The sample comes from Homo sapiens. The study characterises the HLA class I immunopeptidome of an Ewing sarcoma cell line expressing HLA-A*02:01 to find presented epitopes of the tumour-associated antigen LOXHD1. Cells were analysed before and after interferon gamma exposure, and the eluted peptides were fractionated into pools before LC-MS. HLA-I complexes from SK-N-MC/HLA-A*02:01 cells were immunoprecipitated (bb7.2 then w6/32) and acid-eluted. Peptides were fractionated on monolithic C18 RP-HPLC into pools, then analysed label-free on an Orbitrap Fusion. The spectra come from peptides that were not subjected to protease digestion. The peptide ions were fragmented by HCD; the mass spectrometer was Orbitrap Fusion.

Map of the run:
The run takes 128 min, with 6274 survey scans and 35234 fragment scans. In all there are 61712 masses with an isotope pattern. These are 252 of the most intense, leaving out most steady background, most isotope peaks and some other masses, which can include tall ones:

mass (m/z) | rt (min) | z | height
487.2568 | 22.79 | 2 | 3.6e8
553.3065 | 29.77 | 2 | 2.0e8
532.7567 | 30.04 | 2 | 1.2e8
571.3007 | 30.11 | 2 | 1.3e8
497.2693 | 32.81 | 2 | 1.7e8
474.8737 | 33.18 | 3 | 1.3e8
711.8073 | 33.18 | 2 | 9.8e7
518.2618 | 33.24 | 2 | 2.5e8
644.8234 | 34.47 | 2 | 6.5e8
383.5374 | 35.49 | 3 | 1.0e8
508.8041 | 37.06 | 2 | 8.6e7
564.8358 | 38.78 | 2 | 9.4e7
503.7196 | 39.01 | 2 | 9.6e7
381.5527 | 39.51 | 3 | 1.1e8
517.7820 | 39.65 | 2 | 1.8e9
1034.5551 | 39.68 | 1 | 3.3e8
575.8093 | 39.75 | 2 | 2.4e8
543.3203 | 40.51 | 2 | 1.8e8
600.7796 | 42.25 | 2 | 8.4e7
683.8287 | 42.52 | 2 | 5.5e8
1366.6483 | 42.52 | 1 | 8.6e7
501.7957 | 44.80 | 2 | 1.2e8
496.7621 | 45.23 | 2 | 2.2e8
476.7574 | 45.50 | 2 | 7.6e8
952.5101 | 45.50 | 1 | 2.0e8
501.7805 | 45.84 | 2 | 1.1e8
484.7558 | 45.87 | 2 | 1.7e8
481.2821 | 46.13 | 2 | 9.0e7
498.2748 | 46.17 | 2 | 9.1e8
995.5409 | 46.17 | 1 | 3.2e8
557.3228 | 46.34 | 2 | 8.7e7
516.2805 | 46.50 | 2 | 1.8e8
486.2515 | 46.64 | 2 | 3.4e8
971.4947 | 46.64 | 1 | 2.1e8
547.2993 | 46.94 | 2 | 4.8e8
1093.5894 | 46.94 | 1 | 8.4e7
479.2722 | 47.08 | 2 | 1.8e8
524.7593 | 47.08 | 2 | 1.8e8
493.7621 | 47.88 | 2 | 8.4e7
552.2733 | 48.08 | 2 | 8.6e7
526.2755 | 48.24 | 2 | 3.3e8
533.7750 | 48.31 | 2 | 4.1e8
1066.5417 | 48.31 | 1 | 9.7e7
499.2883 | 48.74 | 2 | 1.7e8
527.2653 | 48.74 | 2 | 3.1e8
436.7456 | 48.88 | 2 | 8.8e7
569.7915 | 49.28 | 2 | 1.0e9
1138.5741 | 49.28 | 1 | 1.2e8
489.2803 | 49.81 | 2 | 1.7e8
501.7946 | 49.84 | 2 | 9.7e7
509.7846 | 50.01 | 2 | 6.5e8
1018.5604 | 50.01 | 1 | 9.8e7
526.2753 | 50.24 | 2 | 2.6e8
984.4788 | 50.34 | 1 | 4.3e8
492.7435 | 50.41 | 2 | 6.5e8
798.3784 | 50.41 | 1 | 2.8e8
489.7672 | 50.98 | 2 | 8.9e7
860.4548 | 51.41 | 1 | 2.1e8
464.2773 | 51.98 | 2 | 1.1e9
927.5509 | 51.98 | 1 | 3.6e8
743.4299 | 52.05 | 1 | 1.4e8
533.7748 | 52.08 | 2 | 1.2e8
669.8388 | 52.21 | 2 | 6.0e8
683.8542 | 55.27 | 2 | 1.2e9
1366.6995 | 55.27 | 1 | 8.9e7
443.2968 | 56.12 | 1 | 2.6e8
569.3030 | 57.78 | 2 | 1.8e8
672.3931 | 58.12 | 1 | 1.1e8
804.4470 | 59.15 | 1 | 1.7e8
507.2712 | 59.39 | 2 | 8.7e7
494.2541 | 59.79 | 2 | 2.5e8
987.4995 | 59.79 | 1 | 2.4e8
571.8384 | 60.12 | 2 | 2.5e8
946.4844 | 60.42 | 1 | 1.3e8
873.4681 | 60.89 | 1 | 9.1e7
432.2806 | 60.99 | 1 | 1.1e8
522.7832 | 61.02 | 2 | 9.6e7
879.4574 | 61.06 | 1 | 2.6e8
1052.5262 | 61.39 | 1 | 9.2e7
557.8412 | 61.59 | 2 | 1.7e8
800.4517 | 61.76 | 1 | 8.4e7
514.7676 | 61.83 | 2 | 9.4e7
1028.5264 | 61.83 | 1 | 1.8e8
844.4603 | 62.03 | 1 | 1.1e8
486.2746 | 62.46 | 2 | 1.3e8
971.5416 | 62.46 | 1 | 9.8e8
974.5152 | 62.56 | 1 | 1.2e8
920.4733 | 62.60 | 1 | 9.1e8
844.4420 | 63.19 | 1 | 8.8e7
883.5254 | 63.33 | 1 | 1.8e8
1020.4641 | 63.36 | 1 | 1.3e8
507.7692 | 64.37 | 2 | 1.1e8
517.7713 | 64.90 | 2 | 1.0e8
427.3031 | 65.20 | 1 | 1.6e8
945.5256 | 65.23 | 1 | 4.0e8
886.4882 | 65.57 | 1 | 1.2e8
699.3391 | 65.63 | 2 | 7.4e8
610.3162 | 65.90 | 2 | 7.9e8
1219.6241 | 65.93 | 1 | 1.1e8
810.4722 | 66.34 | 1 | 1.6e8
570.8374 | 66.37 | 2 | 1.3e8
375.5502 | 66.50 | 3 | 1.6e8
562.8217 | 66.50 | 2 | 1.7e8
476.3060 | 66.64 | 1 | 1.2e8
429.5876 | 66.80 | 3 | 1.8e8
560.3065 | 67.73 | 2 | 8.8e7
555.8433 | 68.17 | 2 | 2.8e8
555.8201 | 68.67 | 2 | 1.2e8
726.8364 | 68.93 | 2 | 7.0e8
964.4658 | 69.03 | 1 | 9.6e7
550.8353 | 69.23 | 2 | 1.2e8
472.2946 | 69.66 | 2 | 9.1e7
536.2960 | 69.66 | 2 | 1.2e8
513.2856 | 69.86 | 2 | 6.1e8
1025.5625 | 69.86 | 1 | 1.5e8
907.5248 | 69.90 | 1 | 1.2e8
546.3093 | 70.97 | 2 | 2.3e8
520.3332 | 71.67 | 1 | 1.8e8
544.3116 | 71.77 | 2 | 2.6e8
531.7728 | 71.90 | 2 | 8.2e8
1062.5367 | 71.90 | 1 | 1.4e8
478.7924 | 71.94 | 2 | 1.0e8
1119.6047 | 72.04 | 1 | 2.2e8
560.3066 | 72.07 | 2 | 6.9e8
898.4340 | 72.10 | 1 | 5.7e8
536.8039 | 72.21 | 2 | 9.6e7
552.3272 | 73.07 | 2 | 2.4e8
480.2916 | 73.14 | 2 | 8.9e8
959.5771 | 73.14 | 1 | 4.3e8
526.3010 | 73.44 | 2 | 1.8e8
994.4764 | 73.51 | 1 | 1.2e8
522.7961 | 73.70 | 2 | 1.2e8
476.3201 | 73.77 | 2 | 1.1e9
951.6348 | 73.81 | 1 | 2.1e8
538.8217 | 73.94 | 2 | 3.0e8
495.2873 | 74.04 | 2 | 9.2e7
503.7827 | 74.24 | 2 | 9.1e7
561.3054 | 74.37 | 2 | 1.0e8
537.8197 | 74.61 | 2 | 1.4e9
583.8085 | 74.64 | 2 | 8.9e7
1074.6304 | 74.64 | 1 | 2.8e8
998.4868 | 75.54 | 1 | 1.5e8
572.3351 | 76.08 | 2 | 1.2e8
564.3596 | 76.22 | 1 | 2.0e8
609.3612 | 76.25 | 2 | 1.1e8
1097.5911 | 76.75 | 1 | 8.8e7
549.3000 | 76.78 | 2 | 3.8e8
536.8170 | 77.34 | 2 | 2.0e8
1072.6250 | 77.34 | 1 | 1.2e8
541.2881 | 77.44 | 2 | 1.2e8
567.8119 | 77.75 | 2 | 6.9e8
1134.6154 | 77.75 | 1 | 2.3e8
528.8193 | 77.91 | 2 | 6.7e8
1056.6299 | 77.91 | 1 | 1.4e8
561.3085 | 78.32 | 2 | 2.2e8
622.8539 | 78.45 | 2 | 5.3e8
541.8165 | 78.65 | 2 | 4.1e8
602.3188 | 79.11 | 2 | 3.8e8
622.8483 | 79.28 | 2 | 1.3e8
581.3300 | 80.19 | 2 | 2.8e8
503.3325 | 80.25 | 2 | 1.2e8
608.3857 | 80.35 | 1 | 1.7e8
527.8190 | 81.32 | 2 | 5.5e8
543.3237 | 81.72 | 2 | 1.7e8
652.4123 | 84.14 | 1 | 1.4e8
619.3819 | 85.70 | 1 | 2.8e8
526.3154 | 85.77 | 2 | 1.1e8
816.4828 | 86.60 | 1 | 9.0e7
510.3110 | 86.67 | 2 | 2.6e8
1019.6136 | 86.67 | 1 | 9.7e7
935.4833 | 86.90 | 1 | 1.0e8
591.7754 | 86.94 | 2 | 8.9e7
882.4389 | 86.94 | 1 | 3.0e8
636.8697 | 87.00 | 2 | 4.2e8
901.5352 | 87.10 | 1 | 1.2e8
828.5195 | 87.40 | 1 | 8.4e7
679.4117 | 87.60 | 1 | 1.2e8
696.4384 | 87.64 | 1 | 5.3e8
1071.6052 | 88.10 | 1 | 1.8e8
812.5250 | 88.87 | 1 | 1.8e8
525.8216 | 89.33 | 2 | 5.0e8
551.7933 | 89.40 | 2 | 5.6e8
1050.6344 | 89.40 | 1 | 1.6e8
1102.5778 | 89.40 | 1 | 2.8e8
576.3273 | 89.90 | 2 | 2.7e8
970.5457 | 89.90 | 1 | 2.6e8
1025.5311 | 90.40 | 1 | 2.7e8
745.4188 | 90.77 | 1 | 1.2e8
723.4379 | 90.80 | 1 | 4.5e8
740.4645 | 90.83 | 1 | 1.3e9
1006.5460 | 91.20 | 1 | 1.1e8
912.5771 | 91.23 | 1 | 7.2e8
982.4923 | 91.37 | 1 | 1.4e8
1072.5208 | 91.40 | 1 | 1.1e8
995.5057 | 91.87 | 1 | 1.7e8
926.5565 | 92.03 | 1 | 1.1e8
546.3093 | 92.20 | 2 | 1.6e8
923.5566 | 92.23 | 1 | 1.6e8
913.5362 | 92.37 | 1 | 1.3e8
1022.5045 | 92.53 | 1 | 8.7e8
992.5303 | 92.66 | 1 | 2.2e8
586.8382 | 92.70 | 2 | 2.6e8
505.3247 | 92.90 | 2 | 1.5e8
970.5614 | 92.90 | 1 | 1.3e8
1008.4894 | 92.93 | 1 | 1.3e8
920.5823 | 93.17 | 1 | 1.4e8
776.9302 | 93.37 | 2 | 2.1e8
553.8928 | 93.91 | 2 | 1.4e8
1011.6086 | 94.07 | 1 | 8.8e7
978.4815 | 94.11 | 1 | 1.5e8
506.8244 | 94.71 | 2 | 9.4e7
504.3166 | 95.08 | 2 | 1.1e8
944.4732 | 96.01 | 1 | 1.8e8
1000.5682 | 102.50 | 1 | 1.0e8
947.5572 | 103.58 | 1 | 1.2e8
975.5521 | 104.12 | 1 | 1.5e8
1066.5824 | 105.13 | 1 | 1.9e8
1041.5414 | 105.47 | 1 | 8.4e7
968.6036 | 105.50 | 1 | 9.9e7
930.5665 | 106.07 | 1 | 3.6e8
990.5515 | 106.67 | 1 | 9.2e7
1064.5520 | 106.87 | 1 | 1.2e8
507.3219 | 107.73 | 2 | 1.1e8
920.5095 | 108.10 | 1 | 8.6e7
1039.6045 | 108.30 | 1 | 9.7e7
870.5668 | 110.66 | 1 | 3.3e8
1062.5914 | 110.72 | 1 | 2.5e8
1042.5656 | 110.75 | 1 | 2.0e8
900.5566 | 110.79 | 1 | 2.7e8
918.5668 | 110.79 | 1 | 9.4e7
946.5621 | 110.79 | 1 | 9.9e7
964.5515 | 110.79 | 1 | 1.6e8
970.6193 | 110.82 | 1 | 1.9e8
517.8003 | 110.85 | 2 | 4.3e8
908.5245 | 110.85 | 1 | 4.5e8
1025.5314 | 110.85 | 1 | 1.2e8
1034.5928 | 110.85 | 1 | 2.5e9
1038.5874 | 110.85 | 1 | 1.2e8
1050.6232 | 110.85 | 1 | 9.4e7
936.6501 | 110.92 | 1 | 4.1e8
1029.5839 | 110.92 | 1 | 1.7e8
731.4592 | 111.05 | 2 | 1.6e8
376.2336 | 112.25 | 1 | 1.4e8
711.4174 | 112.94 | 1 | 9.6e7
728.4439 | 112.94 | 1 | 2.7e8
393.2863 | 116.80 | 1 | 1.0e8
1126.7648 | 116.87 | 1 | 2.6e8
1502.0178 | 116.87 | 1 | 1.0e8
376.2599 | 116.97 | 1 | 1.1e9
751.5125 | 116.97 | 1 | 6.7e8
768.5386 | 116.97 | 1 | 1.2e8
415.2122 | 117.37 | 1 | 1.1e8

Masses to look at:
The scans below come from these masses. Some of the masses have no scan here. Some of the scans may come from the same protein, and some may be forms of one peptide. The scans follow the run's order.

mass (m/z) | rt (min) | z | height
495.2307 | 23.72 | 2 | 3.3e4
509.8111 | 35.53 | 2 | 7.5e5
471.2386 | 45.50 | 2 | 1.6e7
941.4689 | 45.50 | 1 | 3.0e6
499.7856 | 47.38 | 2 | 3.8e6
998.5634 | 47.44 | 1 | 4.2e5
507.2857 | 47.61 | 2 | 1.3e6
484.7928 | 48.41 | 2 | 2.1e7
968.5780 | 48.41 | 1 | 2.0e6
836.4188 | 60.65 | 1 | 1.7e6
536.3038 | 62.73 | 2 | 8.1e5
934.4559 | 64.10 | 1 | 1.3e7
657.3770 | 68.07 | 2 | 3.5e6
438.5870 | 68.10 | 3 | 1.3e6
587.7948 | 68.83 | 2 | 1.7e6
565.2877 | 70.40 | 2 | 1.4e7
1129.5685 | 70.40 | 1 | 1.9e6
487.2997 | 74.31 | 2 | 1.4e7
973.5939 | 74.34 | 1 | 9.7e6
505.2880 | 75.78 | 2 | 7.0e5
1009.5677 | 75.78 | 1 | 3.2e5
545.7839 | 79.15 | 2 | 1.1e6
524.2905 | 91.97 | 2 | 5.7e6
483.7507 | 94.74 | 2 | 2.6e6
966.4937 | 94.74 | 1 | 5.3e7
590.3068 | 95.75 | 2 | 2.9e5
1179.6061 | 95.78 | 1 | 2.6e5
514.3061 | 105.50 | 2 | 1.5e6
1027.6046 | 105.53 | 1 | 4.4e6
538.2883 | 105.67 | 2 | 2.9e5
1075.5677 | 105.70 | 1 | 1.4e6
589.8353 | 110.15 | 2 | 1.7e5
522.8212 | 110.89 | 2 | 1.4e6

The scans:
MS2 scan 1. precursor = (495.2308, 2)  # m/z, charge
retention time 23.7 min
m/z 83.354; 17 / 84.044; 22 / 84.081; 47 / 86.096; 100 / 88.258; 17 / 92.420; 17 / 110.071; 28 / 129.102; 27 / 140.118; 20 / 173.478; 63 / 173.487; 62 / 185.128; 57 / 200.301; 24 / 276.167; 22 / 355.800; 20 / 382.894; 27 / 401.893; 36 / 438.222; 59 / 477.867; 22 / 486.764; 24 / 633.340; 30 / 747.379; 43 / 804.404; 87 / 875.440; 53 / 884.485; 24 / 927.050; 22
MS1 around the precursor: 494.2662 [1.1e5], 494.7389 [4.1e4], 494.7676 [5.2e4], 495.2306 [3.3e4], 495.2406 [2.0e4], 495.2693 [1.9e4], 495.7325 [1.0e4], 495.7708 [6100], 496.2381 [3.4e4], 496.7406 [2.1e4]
Annotation: no ion series assigned
ID: not identified

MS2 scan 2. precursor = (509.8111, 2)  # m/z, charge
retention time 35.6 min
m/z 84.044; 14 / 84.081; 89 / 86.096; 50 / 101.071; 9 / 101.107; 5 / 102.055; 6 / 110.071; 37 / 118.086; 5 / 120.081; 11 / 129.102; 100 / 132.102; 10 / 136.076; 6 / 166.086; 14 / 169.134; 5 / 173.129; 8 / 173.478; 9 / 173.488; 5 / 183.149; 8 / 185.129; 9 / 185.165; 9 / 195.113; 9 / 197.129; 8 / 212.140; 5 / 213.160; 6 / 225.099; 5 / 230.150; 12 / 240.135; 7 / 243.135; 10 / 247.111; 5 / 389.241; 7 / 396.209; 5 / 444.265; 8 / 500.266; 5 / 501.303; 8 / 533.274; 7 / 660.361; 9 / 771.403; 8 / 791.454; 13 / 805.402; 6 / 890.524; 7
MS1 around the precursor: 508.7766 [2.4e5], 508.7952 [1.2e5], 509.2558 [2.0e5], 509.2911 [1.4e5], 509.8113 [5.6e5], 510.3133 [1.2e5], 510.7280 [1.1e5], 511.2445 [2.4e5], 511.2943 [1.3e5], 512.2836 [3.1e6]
Annotation:
y1: 132.10
y3: 389.24
y7: 791.45
y8: 890.52
b8++: 444.27
a1: 101.11
parent-NH3++: 501.30
immonium E-H2O: 84.04
immonium K-NH3: 84.08
immonium L/I: 86.10
immonium E: 102.06
ID: KVTTVTEKL (prob. 0.98)
Source protein: Filamin A-interacting protein 1-like (FILIP1L, Q4L180)

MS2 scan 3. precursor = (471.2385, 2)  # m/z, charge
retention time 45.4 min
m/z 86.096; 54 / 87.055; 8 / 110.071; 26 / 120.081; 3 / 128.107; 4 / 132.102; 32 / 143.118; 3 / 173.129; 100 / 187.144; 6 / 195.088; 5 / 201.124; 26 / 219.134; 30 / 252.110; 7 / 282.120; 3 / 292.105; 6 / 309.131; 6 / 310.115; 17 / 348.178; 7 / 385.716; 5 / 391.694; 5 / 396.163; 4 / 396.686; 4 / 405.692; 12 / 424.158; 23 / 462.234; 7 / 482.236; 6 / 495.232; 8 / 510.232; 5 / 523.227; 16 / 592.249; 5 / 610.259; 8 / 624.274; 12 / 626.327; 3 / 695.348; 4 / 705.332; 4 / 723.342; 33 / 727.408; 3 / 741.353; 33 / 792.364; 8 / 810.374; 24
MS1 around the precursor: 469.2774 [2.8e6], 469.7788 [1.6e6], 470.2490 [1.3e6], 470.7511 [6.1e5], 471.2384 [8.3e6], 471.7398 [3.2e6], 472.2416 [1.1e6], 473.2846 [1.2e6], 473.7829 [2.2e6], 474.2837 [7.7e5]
Annotation:
y1: 132.10
y2: 219.13
y6: 626.33
y7: 741.35
b2: 201.12
b5: 510.23
b6: 624.27
b7: 723.34
b8: 810.37
b8++: 405.69
b7-H2O: 705.33
b8-H2O: 792.36
b8-H2O++: 396.69
a2: 173.13
a5: 482.24
a7: 695.35
parent-H2O++: 462.23
internal-GH: 195.09
internal-HN: 252.11
internal-GHN: 309.13
internal-DGH: 310.12
internal-DGHN: 424.16
immonium L/I: 86.10
immonium N: 87.06
immonium H: 110.07
ID: SLDGHNVSL (prob. 0.99)
Source protein: Voltage-dependent T-type calcium channel subunit alpha-1H (CACNA1H, O95180)

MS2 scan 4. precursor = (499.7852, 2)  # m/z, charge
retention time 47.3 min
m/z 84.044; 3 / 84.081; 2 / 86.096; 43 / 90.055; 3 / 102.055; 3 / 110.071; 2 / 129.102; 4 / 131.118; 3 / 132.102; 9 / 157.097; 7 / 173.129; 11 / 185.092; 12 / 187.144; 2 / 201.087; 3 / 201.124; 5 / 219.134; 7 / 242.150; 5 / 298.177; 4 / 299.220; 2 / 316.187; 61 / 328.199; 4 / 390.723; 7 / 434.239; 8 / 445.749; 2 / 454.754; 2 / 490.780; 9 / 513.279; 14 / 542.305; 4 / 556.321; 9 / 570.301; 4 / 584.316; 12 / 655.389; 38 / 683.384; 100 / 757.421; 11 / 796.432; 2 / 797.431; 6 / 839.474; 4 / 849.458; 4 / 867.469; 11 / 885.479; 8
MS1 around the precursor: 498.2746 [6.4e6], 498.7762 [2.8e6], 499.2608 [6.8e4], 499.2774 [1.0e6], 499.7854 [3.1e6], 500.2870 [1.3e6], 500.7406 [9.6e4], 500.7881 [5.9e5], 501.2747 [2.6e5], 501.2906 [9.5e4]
Annotation:
y1: 132.10
y2: 219.13
y3: 316.19
y7: 757.42
y8: 885.48
b2: 242.15
b4: 513.28
b5: 584.32
b6: 683.38
b7++: 390.72
b8: 867.47
b8++: 434.24
y2-H2O: 201.12
y3-H2O: 298.18
b8-H2O: 849.46
a5: 556.32
a6: 655.39
a8: 839.47
parent-H2O++: 490.78
internal-PS-CO: 157.10
internal-PS: 185.09
immonium Q-NH3: 84.04
immonium L/I: 86.10
ID: IQDRAVPSL (prob. 0.98)
Source protein: Delta(14)-sterol reductase LBR (LBR, Q14739)

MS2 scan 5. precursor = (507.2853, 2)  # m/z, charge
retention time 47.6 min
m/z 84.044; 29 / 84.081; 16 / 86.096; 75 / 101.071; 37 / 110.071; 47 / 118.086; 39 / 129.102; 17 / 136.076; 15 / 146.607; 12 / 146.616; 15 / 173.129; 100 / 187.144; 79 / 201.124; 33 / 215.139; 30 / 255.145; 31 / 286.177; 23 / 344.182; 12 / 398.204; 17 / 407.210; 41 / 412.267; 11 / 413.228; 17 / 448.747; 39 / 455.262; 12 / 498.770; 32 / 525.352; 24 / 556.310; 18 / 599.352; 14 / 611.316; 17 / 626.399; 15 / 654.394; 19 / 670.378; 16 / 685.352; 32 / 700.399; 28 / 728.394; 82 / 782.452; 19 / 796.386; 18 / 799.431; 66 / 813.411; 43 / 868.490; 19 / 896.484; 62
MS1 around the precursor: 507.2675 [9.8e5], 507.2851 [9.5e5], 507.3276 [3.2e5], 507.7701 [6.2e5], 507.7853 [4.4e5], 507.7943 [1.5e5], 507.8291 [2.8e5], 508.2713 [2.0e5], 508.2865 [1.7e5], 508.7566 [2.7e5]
Annotation:
y1: 118.09
y3: 286.18
y7: 799.43
b2: 215.14
b5: 599.35
b6: 728.39
b7++: 413.23
b8: 896.48
b8++: 448.75
a2: 187.14
a6: 700.40
a8: 868.49
parent-NH3++: 498.77
immonium E-H2O: 84.04
immonium L/I: 86.10
ID: TILRDEPAV (prob. 0.98)
Source protein: Tubulin epsilon and delta complex protein 2 (TEDC2, Q7L2K0)
Likely co-fragmented peptide: RLAALEQNV [z=2] - b4 412.27, b5 525.35, b6 654.39, b7 782.45

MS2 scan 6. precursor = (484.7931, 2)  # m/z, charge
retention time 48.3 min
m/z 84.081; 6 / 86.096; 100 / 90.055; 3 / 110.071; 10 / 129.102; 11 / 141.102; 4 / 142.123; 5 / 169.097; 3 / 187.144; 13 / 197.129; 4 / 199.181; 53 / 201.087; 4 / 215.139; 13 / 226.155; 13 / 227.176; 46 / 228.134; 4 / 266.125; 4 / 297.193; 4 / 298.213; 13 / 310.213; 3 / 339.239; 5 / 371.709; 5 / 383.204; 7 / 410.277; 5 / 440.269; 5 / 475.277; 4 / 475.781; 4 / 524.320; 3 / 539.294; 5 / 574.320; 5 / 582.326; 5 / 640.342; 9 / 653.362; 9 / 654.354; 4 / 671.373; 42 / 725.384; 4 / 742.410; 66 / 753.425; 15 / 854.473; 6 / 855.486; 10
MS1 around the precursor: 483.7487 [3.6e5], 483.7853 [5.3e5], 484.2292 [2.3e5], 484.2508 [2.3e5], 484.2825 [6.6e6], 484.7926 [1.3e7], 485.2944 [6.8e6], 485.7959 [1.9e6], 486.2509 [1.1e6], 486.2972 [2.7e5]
Annotation:
y1: 90.06
y5: 574.32
y6: 671.37
y7: 742.41
y7++: 371.71
y8: 855.49
b2: 227.18
b3: 298.21
b8++: 440.27
y2-H2O: 201.09
y6-H2O: 653.36
y7-NH3: 725.38
b6-NH3++: 310.21
a2: 199.18
internal-AP-CO: 141.10
internal-AP: 169.10
internal-PK: 226.16
internal-LN: 228.13
internal-APK: 297.19
internal-PKL: 339.24
internal-LAPK: 410.28
internal-PKLNE: 582.33
immonium K-NH3: 84.08
immonium L/I: 86.10
ID: LLAPKLNEA (prob. 0.99)
Source protein: N-terminal kinase-like protein (SCYL1, Q96KG9)
Likely co-fragmented peptide: ITLTGVHQV [z=2] - b2 215.14, y3 383.20, y5 539.29, y6 640.34, y7 753.43, y8 854.47

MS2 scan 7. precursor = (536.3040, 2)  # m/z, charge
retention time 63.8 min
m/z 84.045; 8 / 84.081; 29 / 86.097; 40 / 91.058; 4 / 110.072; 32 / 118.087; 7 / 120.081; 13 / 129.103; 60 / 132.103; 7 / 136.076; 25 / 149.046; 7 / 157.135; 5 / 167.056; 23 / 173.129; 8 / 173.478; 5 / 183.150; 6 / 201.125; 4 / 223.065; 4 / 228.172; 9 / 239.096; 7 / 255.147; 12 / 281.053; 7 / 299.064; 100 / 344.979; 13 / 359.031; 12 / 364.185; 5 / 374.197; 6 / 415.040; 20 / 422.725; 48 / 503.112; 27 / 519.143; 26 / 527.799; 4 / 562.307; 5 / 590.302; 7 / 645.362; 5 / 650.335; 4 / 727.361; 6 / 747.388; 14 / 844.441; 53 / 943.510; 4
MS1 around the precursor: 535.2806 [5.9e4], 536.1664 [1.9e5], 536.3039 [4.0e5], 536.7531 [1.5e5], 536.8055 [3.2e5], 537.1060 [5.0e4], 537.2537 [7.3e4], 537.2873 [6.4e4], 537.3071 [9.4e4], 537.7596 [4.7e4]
Annotation:
y1: 118.09
y2: 255.15
y5: 650.34
y6: 747.39
y6++: 374.20
y7: 844.44
y7++: 422.73
y8: 943.51
b2: 228.17
internal-PPFTF: 590.30
internal-PPFTFH: 727.36
immonium K-NH3: 84.08
immonium H: 110.07
immonium F: 120.08
ID: KVPPFTFHV (prob. 0.99)
Source protein: Caveolae-associated protein 1 (CAVIN1, Q6NZI2)

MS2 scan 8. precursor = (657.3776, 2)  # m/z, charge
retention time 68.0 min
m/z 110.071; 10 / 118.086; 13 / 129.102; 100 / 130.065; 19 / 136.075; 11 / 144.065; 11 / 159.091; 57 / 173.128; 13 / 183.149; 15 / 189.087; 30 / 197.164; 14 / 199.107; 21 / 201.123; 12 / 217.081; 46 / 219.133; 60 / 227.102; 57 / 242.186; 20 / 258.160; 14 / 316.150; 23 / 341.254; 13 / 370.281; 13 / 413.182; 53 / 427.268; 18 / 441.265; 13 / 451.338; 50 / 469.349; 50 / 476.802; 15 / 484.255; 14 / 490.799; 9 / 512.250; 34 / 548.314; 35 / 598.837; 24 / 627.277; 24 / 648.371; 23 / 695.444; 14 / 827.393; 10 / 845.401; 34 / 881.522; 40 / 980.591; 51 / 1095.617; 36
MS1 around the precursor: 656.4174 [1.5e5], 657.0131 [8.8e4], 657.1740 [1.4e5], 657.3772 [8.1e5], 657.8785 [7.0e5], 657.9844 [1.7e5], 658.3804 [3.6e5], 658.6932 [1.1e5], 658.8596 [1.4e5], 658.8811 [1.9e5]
Annotation:
y1: 118.09
y2: 219.13
y7: 845.40
b2: 242.19
b3: 370.28
b4: 469.35
b6: 695.44
b7: 881.52
b7++: 441.27
b8: 980.59
b8++: 490.80
b9: 1095.62
b9++: 548.31
b10++: 598.84
y2-H2O: 201.12
y3-H2O: 316.15
y7-H2O: 827.39
b4-H2O: 451.34
parent-H2O++: 648.37
internal-DT-CO: 189.09
internal-PE-CO: 199.11
internal-DT: 217.08
internal-PE: 227.10
internal-LKV: 341.25
internal-PEW: 413.18
internal-VPEW: 512.25
internal-PEWVD: 627.28
immonium W: 159.09
ID: KLKVPEWVDTV (prob. 0.99)
Source protein: Small ribosomal subunit protein eS19 (RPS19, P39019)

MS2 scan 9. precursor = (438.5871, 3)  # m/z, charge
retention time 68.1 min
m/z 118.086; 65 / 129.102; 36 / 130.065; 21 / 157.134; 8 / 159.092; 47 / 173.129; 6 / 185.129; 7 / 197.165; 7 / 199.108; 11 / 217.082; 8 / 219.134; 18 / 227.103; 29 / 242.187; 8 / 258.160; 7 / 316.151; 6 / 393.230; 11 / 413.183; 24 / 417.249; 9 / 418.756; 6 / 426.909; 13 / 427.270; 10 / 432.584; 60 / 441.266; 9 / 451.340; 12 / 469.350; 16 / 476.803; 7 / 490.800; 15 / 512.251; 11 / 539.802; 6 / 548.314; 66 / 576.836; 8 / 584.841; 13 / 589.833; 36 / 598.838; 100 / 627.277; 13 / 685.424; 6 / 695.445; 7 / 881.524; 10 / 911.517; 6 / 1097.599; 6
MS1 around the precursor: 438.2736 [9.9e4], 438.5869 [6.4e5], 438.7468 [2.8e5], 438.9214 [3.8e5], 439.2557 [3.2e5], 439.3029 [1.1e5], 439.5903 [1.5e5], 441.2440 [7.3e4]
Same neutral mass as scan 8, in a different charge state and at about the same time. Shared peaks include that scan's b6, b7, b7++, b8++, b9++, b10++, y1 and y2.
Annotation:
y1: 118.09
y2: 219.13
b2: 242.19
b4: 469.35
b6: 695.45
b7: 881.52
b7++: 441.27
b8++: 490.80
b9++: 548.31
b10++: 598.84
y3-H2O: 316.15
b4-H2O: 451.34
b9-NH3++: 539.80
b10-H2O++: 589.83
parent-H2O+++: 432.58
internal-PE-CO: 199.11
internal-DT: 217.08
internal-PE: 227.10
internal-PEW: 413.18
internal-VPEW: 512.25
internal-PEWVD: 627.28
immonium W: 159.09
ID: KLKVPEWVDTV (prob. 0.99)
Source protein: Small ribosomal subunit protein eS19 (RPS19, P39019)

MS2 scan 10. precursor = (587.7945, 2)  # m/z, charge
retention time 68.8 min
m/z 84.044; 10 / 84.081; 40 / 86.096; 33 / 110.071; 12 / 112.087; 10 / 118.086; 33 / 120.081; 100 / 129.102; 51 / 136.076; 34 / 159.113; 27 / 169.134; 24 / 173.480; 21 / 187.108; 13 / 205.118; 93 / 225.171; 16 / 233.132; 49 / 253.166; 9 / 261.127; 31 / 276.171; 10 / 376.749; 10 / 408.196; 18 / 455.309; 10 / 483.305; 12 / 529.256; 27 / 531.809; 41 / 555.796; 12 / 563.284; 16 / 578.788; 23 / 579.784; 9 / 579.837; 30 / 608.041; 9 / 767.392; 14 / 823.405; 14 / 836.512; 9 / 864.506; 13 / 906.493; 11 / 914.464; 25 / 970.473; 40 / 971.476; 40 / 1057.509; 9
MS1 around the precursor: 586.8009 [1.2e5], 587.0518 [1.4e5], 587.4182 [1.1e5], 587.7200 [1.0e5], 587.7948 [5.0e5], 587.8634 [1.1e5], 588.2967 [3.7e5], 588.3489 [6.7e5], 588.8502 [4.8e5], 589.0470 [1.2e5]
Annotation:
y1: 118.09
y2: 205.12
y7: 767.39
y8: 914.46
b2: 261.13
b3: 408.20
b7: 823.41
b8: 970.47
b9: 1057.51
b9++: 529.26
y2-H2O: 187.11
a2: 233.13
parent-CH4SO++: 555.80
parent-H2O++: 578.79
internal-FK: 276.17
immonium E-H2O: 84.04
immonium K-NH3: 84.08
immonium L/I: 86.10
immonium F: 120.08
b8 M+1: 971.48
ID: M[Oxidation]LFKETGFSV (prob. 0.99)
Source protein: Tyrosine-protein phosphatase non-receptor type 2 (PTPN2, P17706)

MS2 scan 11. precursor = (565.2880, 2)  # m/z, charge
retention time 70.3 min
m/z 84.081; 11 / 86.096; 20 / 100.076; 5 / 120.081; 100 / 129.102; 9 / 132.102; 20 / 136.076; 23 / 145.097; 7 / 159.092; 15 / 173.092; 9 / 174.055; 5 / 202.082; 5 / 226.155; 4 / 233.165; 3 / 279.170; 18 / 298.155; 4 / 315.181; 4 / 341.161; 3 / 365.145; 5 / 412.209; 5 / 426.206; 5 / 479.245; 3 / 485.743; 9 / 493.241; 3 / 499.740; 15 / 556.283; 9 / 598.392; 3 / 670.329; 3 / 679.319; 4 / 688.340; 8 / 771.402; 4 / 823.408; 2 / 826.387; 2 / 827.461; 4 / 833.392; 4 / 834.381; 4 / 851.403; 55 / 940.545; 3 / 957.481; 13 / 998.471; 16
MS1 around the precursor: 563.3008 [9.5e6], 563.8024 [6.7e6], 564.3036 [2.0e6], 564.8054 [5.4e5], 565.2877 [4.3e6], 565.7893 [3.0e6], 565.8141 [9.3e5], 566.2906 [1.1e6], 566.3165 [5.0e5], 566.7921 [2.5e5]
Annotation:
y1: 132.10
y2: 279.17
y6: 771.40
y7: 957.48
y7++: 479.25
b2: 173.09
b6: 688.34
b7: 851.40
b7++: 426.21
b8: 998.47
b8++: 499.74
b3-H2O: 341.16
b6-H2O: 670.33
b7-H2O: 833.39
b7-NH3: 834.38
a2: 145.10
a7: 823.41
internal-SN: 202.08
internal-WK: 315.18
internal-SNY: 365.15
internal-KSNY: 493.24
immonium K-NH3: 84.08
immonium L/I: 86.10
immonium F: 120.08
immonium Y: 136.08
immonium W: 159.09
ID: ATWKSNYFL (prob. 0.99)
Source protein: Putative ribosomal protein uL10-like (RPLP0P6, Q8NHW5) (or a close relative)

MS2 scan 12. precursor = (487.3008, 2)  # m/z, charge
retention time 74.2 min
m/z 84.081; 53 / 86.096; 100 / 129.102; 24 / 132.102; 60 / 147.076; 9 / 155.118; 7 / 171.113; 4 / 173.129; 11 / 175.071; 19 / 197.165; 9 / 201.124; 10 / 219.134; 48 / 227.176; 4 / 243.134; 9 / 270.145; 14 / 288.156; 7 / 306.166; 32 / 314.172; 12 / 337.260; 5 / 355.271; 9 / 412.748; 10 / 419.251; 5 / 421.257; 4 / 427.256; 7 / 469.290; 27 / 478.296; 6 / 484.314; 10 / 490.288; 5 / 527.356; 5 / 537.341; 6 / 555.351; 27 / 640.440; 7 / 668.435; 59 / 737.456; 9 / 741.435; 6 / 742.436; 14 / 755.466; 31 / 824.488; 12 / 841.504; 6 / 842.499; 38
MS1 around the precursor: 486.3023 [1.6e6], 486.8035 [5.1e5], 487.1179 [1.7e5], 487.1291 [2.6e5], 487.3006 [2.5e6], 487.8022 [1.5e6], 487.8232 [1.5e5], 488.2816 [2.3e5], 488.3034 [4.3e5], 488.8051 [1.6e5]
Annotation:
y1: 132.10
y2: 219.13
y3: 306.17
y4: 419.25
y5: 490.29
b3: 355.27
b4: 484.31
b5: 555.35
b6: 668.44
b7: 755.47
b8: 842.50
y2-H2O: 201.12
y3-H2O: 288.16
b3-H2O: 337.26
b5-H2O: 537.34
b7-H2O: 737.46
b8-H2O: 824.49
b8-H2O++: 412.75
a5: 527.36
a6: 640.44
parent-H2O++: 478.30
internal-SS-CO: 147.08
internal-SS: 175.07
internal-LL: 227.18
internal-LE: 243.13
internal-LEA: 314.17
internal-LLEA: 427.26
immonium K-NH3: 84.08
immonium L/I: 86.10
ID: KLLEAISSL (prob. 0.99)
Source protein: U3 small nucleolar RNA-associated protein 14 homolog A (UTP14A, Q9BVJ6)

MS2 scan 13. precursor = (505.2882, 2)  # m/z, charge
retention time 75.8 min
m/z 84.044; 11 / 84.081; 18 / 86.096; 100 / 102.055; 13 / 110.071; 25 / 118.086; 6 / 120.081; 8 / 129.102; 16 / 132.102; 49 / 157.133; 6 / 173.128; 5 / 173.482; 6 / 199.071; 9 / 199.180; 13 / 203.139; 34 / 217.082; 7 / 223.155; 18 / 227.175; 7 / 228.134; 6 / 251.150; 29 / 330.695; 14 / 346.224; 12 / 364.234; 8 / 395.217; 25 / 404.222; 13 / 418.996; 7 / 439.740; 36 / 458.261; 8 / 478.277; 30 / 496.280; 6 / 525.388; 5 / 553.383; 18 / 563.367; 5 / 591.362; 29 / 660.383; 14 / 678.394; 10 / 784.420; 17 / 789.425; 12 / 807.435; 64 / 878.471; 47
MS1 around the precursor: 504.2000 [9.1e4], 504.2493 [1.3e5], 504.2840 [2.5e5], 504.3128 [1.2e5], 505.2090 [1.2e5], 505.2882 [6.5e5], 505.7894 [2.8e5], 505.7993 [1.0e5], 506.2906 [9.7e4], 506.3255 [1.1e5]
Annotation:
y1: 132.10
y2: 203.14
b2: 251.15
b3: 364.23
b4: 478.28
b5: 591.36
b6: 678.39
b7: 807.44
b7++: 404.22
b8: 878.47
b8++: 439.74
b3-H2O: 346.22
b6-H2O: 660.38
b6-H2O++: 330.70
b7-H2O: 789.43
b7-H2O++: 395.22
a2: 223.16
a5: 563.37
parent-H2O++: 496.28
internal-SE-H2O: 199.07
internal-LL-CO: 199.18
internal-SE: 217.08
internal-LL: 227.18
internal-LN: 228.13
immonium E-H2O: 84.04
immonium L/I: 86.10
immonium E: 102.06
immonium H: 110.07
ID: HLLNISEAL (prob. 0.99)
Source protein: Cytoplasmic FMR1-interacting protein 2 (CYFIP2, Q96F07)

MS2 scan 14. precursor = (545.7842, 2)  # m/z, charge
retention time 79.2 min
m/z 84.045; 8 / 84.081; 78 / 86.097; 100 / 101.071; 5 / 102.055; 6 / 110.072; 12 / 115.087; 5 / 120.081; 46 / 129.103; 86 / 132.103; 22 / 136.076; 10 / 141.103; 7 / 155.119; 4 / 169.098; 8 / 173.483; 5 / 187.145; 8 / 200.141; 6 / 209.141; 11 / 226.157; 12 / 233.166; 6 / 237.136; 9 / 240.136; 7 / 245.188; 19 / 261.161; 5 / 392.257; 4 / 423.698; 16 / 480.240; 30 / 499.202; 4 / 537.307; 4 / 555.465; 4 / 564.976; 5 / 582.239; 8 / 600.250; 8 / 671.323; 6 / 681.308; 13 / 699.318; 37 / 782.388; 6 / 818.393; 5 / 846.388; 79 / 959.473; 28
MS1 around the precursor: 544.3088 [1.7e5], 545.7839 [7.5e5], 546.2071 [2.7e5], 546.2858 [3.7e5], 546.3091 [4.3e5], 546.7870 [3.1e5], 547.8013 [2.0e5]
Annotation:
y1: 132.10
y2: 245.19
y3: 392.26
b2: 237.14
b4: 499.20
b5: 600.25
b6: 699.32
b7: 846.39
b7++: 423.70
b8: 959.47
b8++: 480.24
b5-H2O: 582.24
b6-H2O: 681.31
b7-CH4SO: 782.39
a2: 209.14
a6: 671.32
a7: 818.39
internal-FL-CO: 233.17
internal-FL: 261.16
immonium L/I: 86.10
immonium H: 110.07
immonium F: 120.08
ID: HVM[Oxidation]DTVFLI (prob. 0.98)
Source protein: Palmitoyltransferase ZDHHC4 (ZDHHC4, Q9NPG8)

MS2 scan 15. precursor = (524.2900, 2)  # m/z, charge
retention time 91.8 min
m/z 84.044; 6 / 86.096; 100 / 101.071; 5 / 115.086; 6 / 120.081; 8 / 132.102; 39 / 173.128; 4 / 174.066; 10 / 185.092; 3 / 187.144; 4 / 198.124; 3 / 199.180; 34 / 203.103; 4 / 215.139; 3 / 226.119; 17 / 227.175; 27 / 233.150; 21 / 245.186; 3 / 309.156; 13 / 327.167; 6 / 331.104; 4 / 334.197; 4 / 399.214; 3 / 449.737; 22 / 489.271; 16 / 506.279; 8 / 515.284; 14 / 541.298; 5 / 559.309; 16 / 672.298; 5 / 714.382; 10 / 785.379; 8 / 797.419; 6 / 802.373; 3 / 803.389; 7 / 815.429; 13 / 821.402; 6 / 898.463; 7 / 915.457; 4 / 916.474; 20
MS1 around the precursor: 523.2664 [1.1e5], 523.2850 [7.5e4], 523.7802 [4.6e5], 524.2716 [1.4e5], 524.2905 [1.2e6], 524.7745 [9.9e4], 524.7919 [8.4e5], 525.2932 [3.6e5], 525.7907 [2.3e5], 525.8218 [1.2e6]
Annotation:
y1: 132.10
y2: 233.15
y3: 334.20
y5: 559.31
y7: 821.40
b2: 227.18
b4: 489.27
b6: 714.38
b7: 815.43
b8: 916.47
y2-H2O: 215.14
y5-H2O: 541.30
y7-H2O: 803.39
b7-H2O: 797.42
b8-H2O: 898.46
a2: 199.18
parent-H2O++: 515.28
internal-TT-H2O: 185.09
internal-PQ-CO: 198.12
internal-TT: 203.10
internal-PQ: 226.12
internal-PQT-H2O: 309.16
internal-PQT: 327.17
immonium Q-NH3: 84.04
immonium L/I: 86.10
immonium Q: 101.07
immonium F: 120.08
ID: ILFDPQTTI (prob. 0.99)
Source protein: CAP-Gly domain-containing linker protein 3 (CLIP3, Q96DZ5)

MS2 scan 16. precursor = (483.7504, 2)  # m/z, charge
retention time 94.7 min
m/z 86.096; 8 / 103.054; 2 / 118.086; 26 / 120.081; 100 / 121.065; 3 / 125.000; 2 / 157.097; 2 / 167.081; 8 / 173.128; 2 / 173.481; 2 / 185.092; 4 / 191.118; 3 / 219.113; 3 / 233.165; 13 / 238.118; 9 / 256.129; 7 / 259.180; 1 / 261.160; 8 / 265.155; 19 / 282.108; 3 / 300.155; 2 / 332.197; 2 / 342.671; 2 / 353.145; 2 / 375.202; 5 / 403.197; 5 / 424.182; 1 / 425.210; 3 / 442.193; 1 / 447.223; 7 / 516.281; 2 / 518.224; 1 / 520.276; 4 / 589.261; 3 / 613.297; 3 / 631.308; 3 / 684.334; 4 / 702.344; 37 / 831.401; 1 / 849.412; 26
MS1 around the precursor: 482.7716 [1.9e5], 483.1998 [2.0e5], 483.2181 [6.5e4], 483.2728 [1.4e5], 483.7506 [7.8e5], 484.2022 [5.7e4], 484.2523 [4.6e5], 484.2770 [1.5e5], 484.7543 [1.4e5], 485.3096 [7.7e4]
Annotation:
y1: 118.09
y2: 265.16
y5: 520.28
b2: 261.16
b3: 332.20
b4: 447.22
b6: 631.31
b7: 702.34
b8: 849.41
b6-H2O: 613.30
b7-H2O: 684.33
b8-H2O: 831.40
a2: 233.17
internal-PS-CO: 157.10
internal-PS-H2O: 167.08
internal-PS: 185.09
internal-AF-CO: 191.12
internal-AF: 219.11
internal-PSA-H2O: 238.12
internal-PSA: 256.13
internal-LAD: 300.16
internal-PSAF: 403.20
immonium L/I: 86.10
immonium F: 120.08
ID: FLADPSAFV (prob. 0.99)
Source protein: Putative ribosomal protein uL10-like (RPLP0P6, Q8NHW5) (or a close relative)

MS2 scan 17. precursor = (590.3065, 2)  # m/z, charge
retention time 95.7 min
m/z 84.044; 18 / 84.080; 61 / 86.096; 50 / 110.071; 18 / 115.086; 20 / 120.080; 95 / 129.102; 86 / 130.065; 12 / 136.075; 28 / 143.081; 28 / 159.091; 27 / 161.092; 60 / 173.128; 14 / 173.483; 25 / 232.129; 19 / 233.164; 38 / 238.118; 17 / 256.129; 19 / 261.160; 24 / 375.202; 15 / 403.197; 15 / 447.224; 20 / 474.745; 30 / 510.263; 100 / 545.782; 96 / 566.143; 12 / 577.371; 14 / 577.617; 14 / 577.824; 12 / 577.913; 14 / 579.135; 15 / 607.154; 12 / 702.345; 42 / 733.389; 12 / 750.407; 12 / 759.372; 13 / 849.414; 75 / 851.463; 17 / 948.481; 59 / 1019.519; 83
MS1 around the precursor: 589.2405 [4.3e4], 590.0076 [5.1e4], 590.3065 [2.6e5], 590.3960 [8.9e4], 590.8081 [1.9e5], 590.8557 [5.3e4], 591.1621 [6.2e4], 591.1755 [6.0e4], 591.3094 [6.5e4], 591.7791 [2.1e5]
Relative to scan 16, the neutral mass is about 213.11 Da heavier. The peaks in common include scan 16's b2, b4, b7 and b8. Shifted by that mass: that scan's y5 to 733.39 (y8 here).
Annotation:
y2: 161.09
y3: 232.13
y8: 733.39
b2: 261.16
b4: 447.22
b7: 702.35
b8: 849.41
b9: 948.48
b10: 1019.52
y2-H2O: 143.08
a2: 233.16
internal-PSA-H2O: 238.12
internal-PSA: 256.13
internal-PSAF: 403.20
immonium L/I: 86.10
immonium F: 120.08
ID: FLADPSAFVAAA (prob. 0.99)
Source protein: Putative ribosomal protein uL10-like (RPLP0P6, Q8NHW5) (or a close relative)

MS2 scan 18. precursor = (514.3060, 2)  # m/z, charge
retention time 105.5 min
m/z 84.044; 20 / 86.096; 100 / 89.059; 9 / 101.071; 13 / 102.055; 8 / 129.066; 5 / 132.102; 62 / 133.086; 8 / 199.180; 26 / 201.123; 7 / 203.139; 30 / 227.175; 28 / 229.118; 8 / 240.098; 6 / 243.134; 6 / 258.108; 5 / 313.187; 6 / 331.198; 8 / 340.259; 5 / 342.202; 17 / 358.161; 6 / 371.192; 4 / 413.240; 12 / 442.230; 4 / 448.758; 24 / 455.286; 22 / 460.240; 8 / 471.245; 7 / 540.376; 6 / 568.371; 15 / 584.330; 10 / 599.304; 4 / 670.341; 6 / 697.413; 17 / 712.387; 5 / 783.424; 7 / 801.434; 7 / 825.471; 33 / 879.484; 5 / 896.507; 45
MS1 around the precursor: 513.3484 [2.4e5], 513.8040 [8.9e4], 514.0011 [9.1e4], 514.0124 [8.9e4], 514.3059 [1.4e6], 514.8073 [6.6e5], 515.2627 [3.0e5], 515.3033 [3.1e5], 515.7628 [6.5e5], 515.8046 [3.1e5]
Annotation:
y1: 132.10
y2: 203.14
y3: 331.20
y4: 460.24
y7: 801.43
b2: 227.18
b3: 340.26
b4: 455.29
b5: 568.37
b6: 697.41
b7: 825.47
b8: 896.51
y3-H2O: 313.19
y4-H2O: 442.23
y6-H2O: 670.34
y7-H2O: 783.42
b8-NH3: 879.48
a2: 199.18
a5: 540.38
internal-LD-CO: 201.12
internal-LD: 229.12
internal-EQ-H2O: 240.10
internal-LE: 243.13
internal-EQ: 258.11
internal-LLD: 342.20
internal-DLE: 358.16
internal-LEQ: 371.19
internal-LDLE: 471.25
immonium E-H2O: 84.04
immonium L/I: 86.10
immonium Q: 101.07
immonium E: 102.06
ID: ILLDLEQAL (prob. 0.99)
Source protein: Cullin-7 (CUL7, Q14999)

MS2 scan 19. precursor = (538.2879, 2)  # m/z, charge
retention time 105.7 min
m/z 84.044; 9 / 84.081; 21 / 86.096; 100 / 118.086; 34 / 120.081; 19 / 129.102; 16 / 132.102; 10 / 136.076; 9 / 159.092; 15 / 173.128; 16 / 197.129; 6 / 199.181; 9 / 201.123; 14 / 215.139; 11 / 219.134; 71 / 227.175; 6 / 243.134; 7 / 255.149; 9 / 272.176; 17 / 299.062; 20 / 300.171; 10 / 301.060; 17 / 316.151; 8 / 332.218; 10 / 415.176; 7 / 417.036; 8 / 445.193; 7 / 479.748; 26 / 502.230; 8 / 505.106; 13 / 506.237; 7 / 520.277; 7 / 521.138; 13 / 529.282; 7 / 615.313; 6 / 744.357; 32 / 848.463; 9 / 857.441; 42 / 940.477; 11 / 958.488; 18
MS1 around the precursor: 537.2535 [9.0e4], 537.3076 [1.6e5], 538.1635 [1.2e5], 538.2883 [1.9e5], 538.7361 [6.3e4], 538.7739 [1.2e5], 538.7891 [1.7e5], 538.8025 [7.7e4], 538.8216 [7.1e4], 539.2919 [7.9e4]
Annotation:
y1: 118.09
y2: 219.13
y3: 332.22
b2: 300.17
b4: 502.23
b5: 615.31
b6: 744.36
b7: 857.44
b8: 958.49
y2-H2O: 201.12
b8-H2O: 940.48
a2: 272.18
parent-H2O++: 529.28
internal-IT-H2O: 197.13
internal-IT: 215.14
internal-LE: 243.13
internal-LSD: 316.15
internal-SDLE: 445.19
immonium E-H2O: 84.04
immonium L/I: 86.10
immonium W: 159.09
ID: WLSDLEITV (prob. 0.99)
Source protein: Kelch-like protein 11 (KLHL11, Q9NVR0)

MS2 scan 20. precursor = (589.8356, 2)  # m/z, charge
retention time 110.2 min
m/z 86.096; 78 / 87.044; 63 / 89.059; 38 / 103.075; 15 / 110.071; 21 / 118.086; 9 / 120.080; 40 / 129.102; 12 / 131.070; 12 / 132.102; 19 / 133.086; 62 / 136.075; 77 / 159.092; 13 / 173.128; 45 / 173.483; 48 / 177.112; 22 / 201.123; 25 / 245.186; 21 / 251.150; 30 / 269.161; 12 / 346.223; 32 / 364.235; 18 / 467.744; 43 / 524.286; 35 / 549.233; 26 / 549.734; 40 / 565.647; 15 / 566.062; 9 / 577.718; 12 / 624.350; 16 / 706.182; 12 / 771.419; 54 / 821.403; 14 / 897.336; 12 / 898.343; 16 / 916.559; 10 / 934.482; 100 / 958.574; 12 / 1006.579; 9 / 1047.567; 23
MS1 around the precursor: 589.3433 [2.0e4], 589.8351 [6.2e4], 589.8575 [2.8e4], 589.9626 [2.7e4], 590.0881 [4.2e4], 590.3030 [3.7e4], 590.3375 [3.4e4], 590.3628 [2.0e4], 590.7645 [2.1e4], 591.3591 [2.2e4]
Annotation:
y1: 132.10
y2: 245.19
b2: 251.15
b3: 364.24
b5: 624.35
b6: 771.42
b7: 934.48
b7++: 467.74
b8: 1047.57
b8++: 524.29
b3-H2O: 346.22
immonium L/I: 86.10
immonium H: 110.07
immonium F: 120.08
immonium Y: 136.08
ID: HILPYFYII (prob. 0.60); HLLPYFYII (prob. 0.20); HLLPYFYLL (prob. 0.20)
Source protein: Delta(14)-sterol reductase LBR (LBR, Q14739) (or a close relative)

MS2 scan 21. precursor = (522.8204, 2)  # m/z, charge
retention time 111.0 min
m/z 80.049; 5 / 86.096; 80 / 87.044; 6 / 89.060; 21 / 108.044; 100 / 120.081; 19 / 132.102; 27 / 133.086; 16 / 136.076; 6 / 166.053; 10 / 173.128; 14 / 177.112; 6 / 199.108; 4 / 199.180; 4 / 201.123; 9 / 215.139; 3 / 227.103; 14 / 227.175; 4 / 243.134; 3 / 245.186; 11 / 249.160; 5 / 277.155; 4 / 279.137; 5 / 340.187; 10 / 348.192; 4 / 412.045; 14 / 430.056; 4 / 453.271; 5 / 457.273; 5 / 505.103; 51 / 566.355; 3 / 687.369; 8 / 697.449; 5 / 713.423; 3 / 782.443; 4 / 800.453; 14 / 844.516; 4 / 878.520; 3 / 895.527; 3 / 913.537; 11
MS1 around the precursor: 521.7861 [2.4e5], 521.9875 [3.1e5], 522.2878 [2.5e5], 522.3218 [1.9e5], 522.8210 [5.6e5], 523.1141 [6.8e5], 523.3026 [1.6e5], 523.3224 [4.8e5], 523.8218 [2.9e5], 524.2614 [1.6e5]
Annotation:
y1: 132.10
y2: 245.19
y6: 697.45
y7: 844.52
b2: 201.12
b3: 348.19
b6: 687.37
b7: 800.45
b8: 913.54
y2-H2O: 227.18
b7-H2O: 782.44
b8-H2O: 895.53
a2: 173.13
internal-PE-CO: 199.11
internal-EI-CO: 215.14
internal-PE: 227.10
internal-EI: 243.13
internal-PEI: 340.19
internal-PEIL: 453.27
internal-PEILL: 566.36
immonium L/I: 86.10
immonium F: 120.08
ID: SLFPEILLI (prob. 0.80); ISLFPEILL (prob. 0.15)
Source protein: Phospholipid-transporting ATPase IG (ATP11C, Q8NB49), if the peptide is right

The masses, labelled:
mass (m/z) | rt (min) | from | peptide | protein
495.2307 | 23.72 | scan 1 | unassigned | -
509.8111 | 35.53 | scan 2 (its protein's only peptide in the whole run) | KVTTVTEKL | FILIP1L (rests on one peptide)
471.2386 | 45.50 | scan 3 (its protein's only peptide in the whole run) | SLDGHNVSL | CACNA1H (rests on one peptide)
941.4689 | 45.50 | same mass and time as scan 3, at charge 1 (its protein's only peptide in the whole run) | SLDGHNVSL | CACNA1H (rests on one peptide)
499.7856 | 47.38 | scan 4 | IQDRAVPSL | LBR
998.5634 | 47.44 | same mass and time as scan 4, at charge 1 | IQDRAVPSL | LBR
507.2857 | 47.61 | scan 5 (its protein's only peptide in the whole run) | TILRDEPAV | TEDC2 (rests on one peptide)
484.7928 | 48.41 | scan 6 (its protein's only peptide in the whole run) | LLAPKLNEA | SCYL1 (rests on one peptide)
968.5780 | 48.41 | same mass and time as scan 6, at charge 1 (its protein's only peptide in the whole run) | LLAPKLNEA | SCYL1 (rests on one peptide)
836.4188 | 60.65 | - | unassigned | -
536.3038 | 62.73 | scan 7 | KVPPFTFHV | CAVIN1
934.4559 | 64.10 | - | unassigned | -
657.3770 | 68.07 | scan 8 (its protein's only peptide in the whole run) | KLKVPEWVDTV | RPS19 (rests on one peptide)
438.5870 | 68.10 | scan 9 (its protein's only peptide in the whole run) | KLKVPEWVDTV | RPS19 (rests on one peptide)
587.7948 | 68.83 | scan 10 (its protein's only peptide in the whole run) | M[Oxidation]LFKETGFSV | PTPN2 (rests on one peptide)
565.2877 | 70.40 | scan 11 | ATWKSNYFL | RPLP0P6 (or a close relative)
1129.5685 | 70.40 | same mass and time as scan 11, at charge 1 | ATWKSNYFL | RPLP0P6 (or a close relative)
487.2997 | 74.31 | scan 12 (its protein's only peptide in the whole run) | KLLEAISSL | UTP14A (rests on one peptide)
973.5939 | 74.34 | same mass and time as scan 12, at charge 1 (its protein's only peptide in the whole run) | KLLEAISSL | UTP14A (rests on one peptide)
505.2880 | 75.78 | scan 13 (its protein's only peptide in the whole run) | HLLNISEAL | CYFIP2 (rests on one peptide)
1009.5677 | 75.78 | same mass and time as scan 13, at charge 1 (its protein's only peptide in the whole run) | HLLNISEAL | CYFIP2 (rests on one peptide)
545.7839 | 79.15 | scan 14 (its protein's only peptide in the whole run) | HVM[Oxidation]DTVFLI | ZDHHC4 (rests on one peptide)
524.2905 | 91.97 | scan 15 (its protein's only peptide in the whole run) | ILFDPQTTI | CLIP3 (rests on one peptide)
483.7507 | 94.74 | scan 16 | FLADPSAFV | RPLP0P6 (or a close relative)
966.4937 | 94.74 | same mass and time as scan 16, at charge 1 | FLADPSAFV | RPLP0P6 (or a close relative)
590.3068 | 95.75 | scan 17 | FLADPSAFVAAA | RPLP0P6 (or a close relative)
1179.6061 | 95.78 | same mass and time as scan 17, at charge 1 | FLADPSAFVAAA | RPLP0P6 (or a close relative)
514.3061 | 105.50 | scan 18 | ILLDLEQAL | CUL7
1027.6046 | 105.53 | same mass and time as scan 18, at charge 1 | ILLDLEQAL | CUL7
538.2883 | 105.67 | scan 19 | WLSDLEITV | KLHL11
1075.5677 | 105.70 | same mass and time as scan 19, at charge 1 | WLSDLEITV | KLHL11
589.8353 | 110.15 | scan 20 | HILPYFYII (I or L uncertain) | LBR (or a close relative)
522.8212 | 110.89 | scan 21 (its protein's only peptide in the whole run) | SLFPEILLI (uncertain) | ATP11C, if the peptide is right (rests on one peptide)

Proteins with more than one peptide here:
- Scans 4 and 20: 2 peptides of Delta(14)-sterol reductase LBR (LBR, Q14739). These scans cover residues 410-418 and 566-574 of its 615 residues. 1 of the peptides could also come from a close relative.
- Scans 11, 16 and 17: 3 peptides of Putative ribosomal protein uL10-like (RPLP0P6, Q8NHW5). These scans cover residues 7-15 and 268-279 of its 317 residues. Each could also come from a close relative.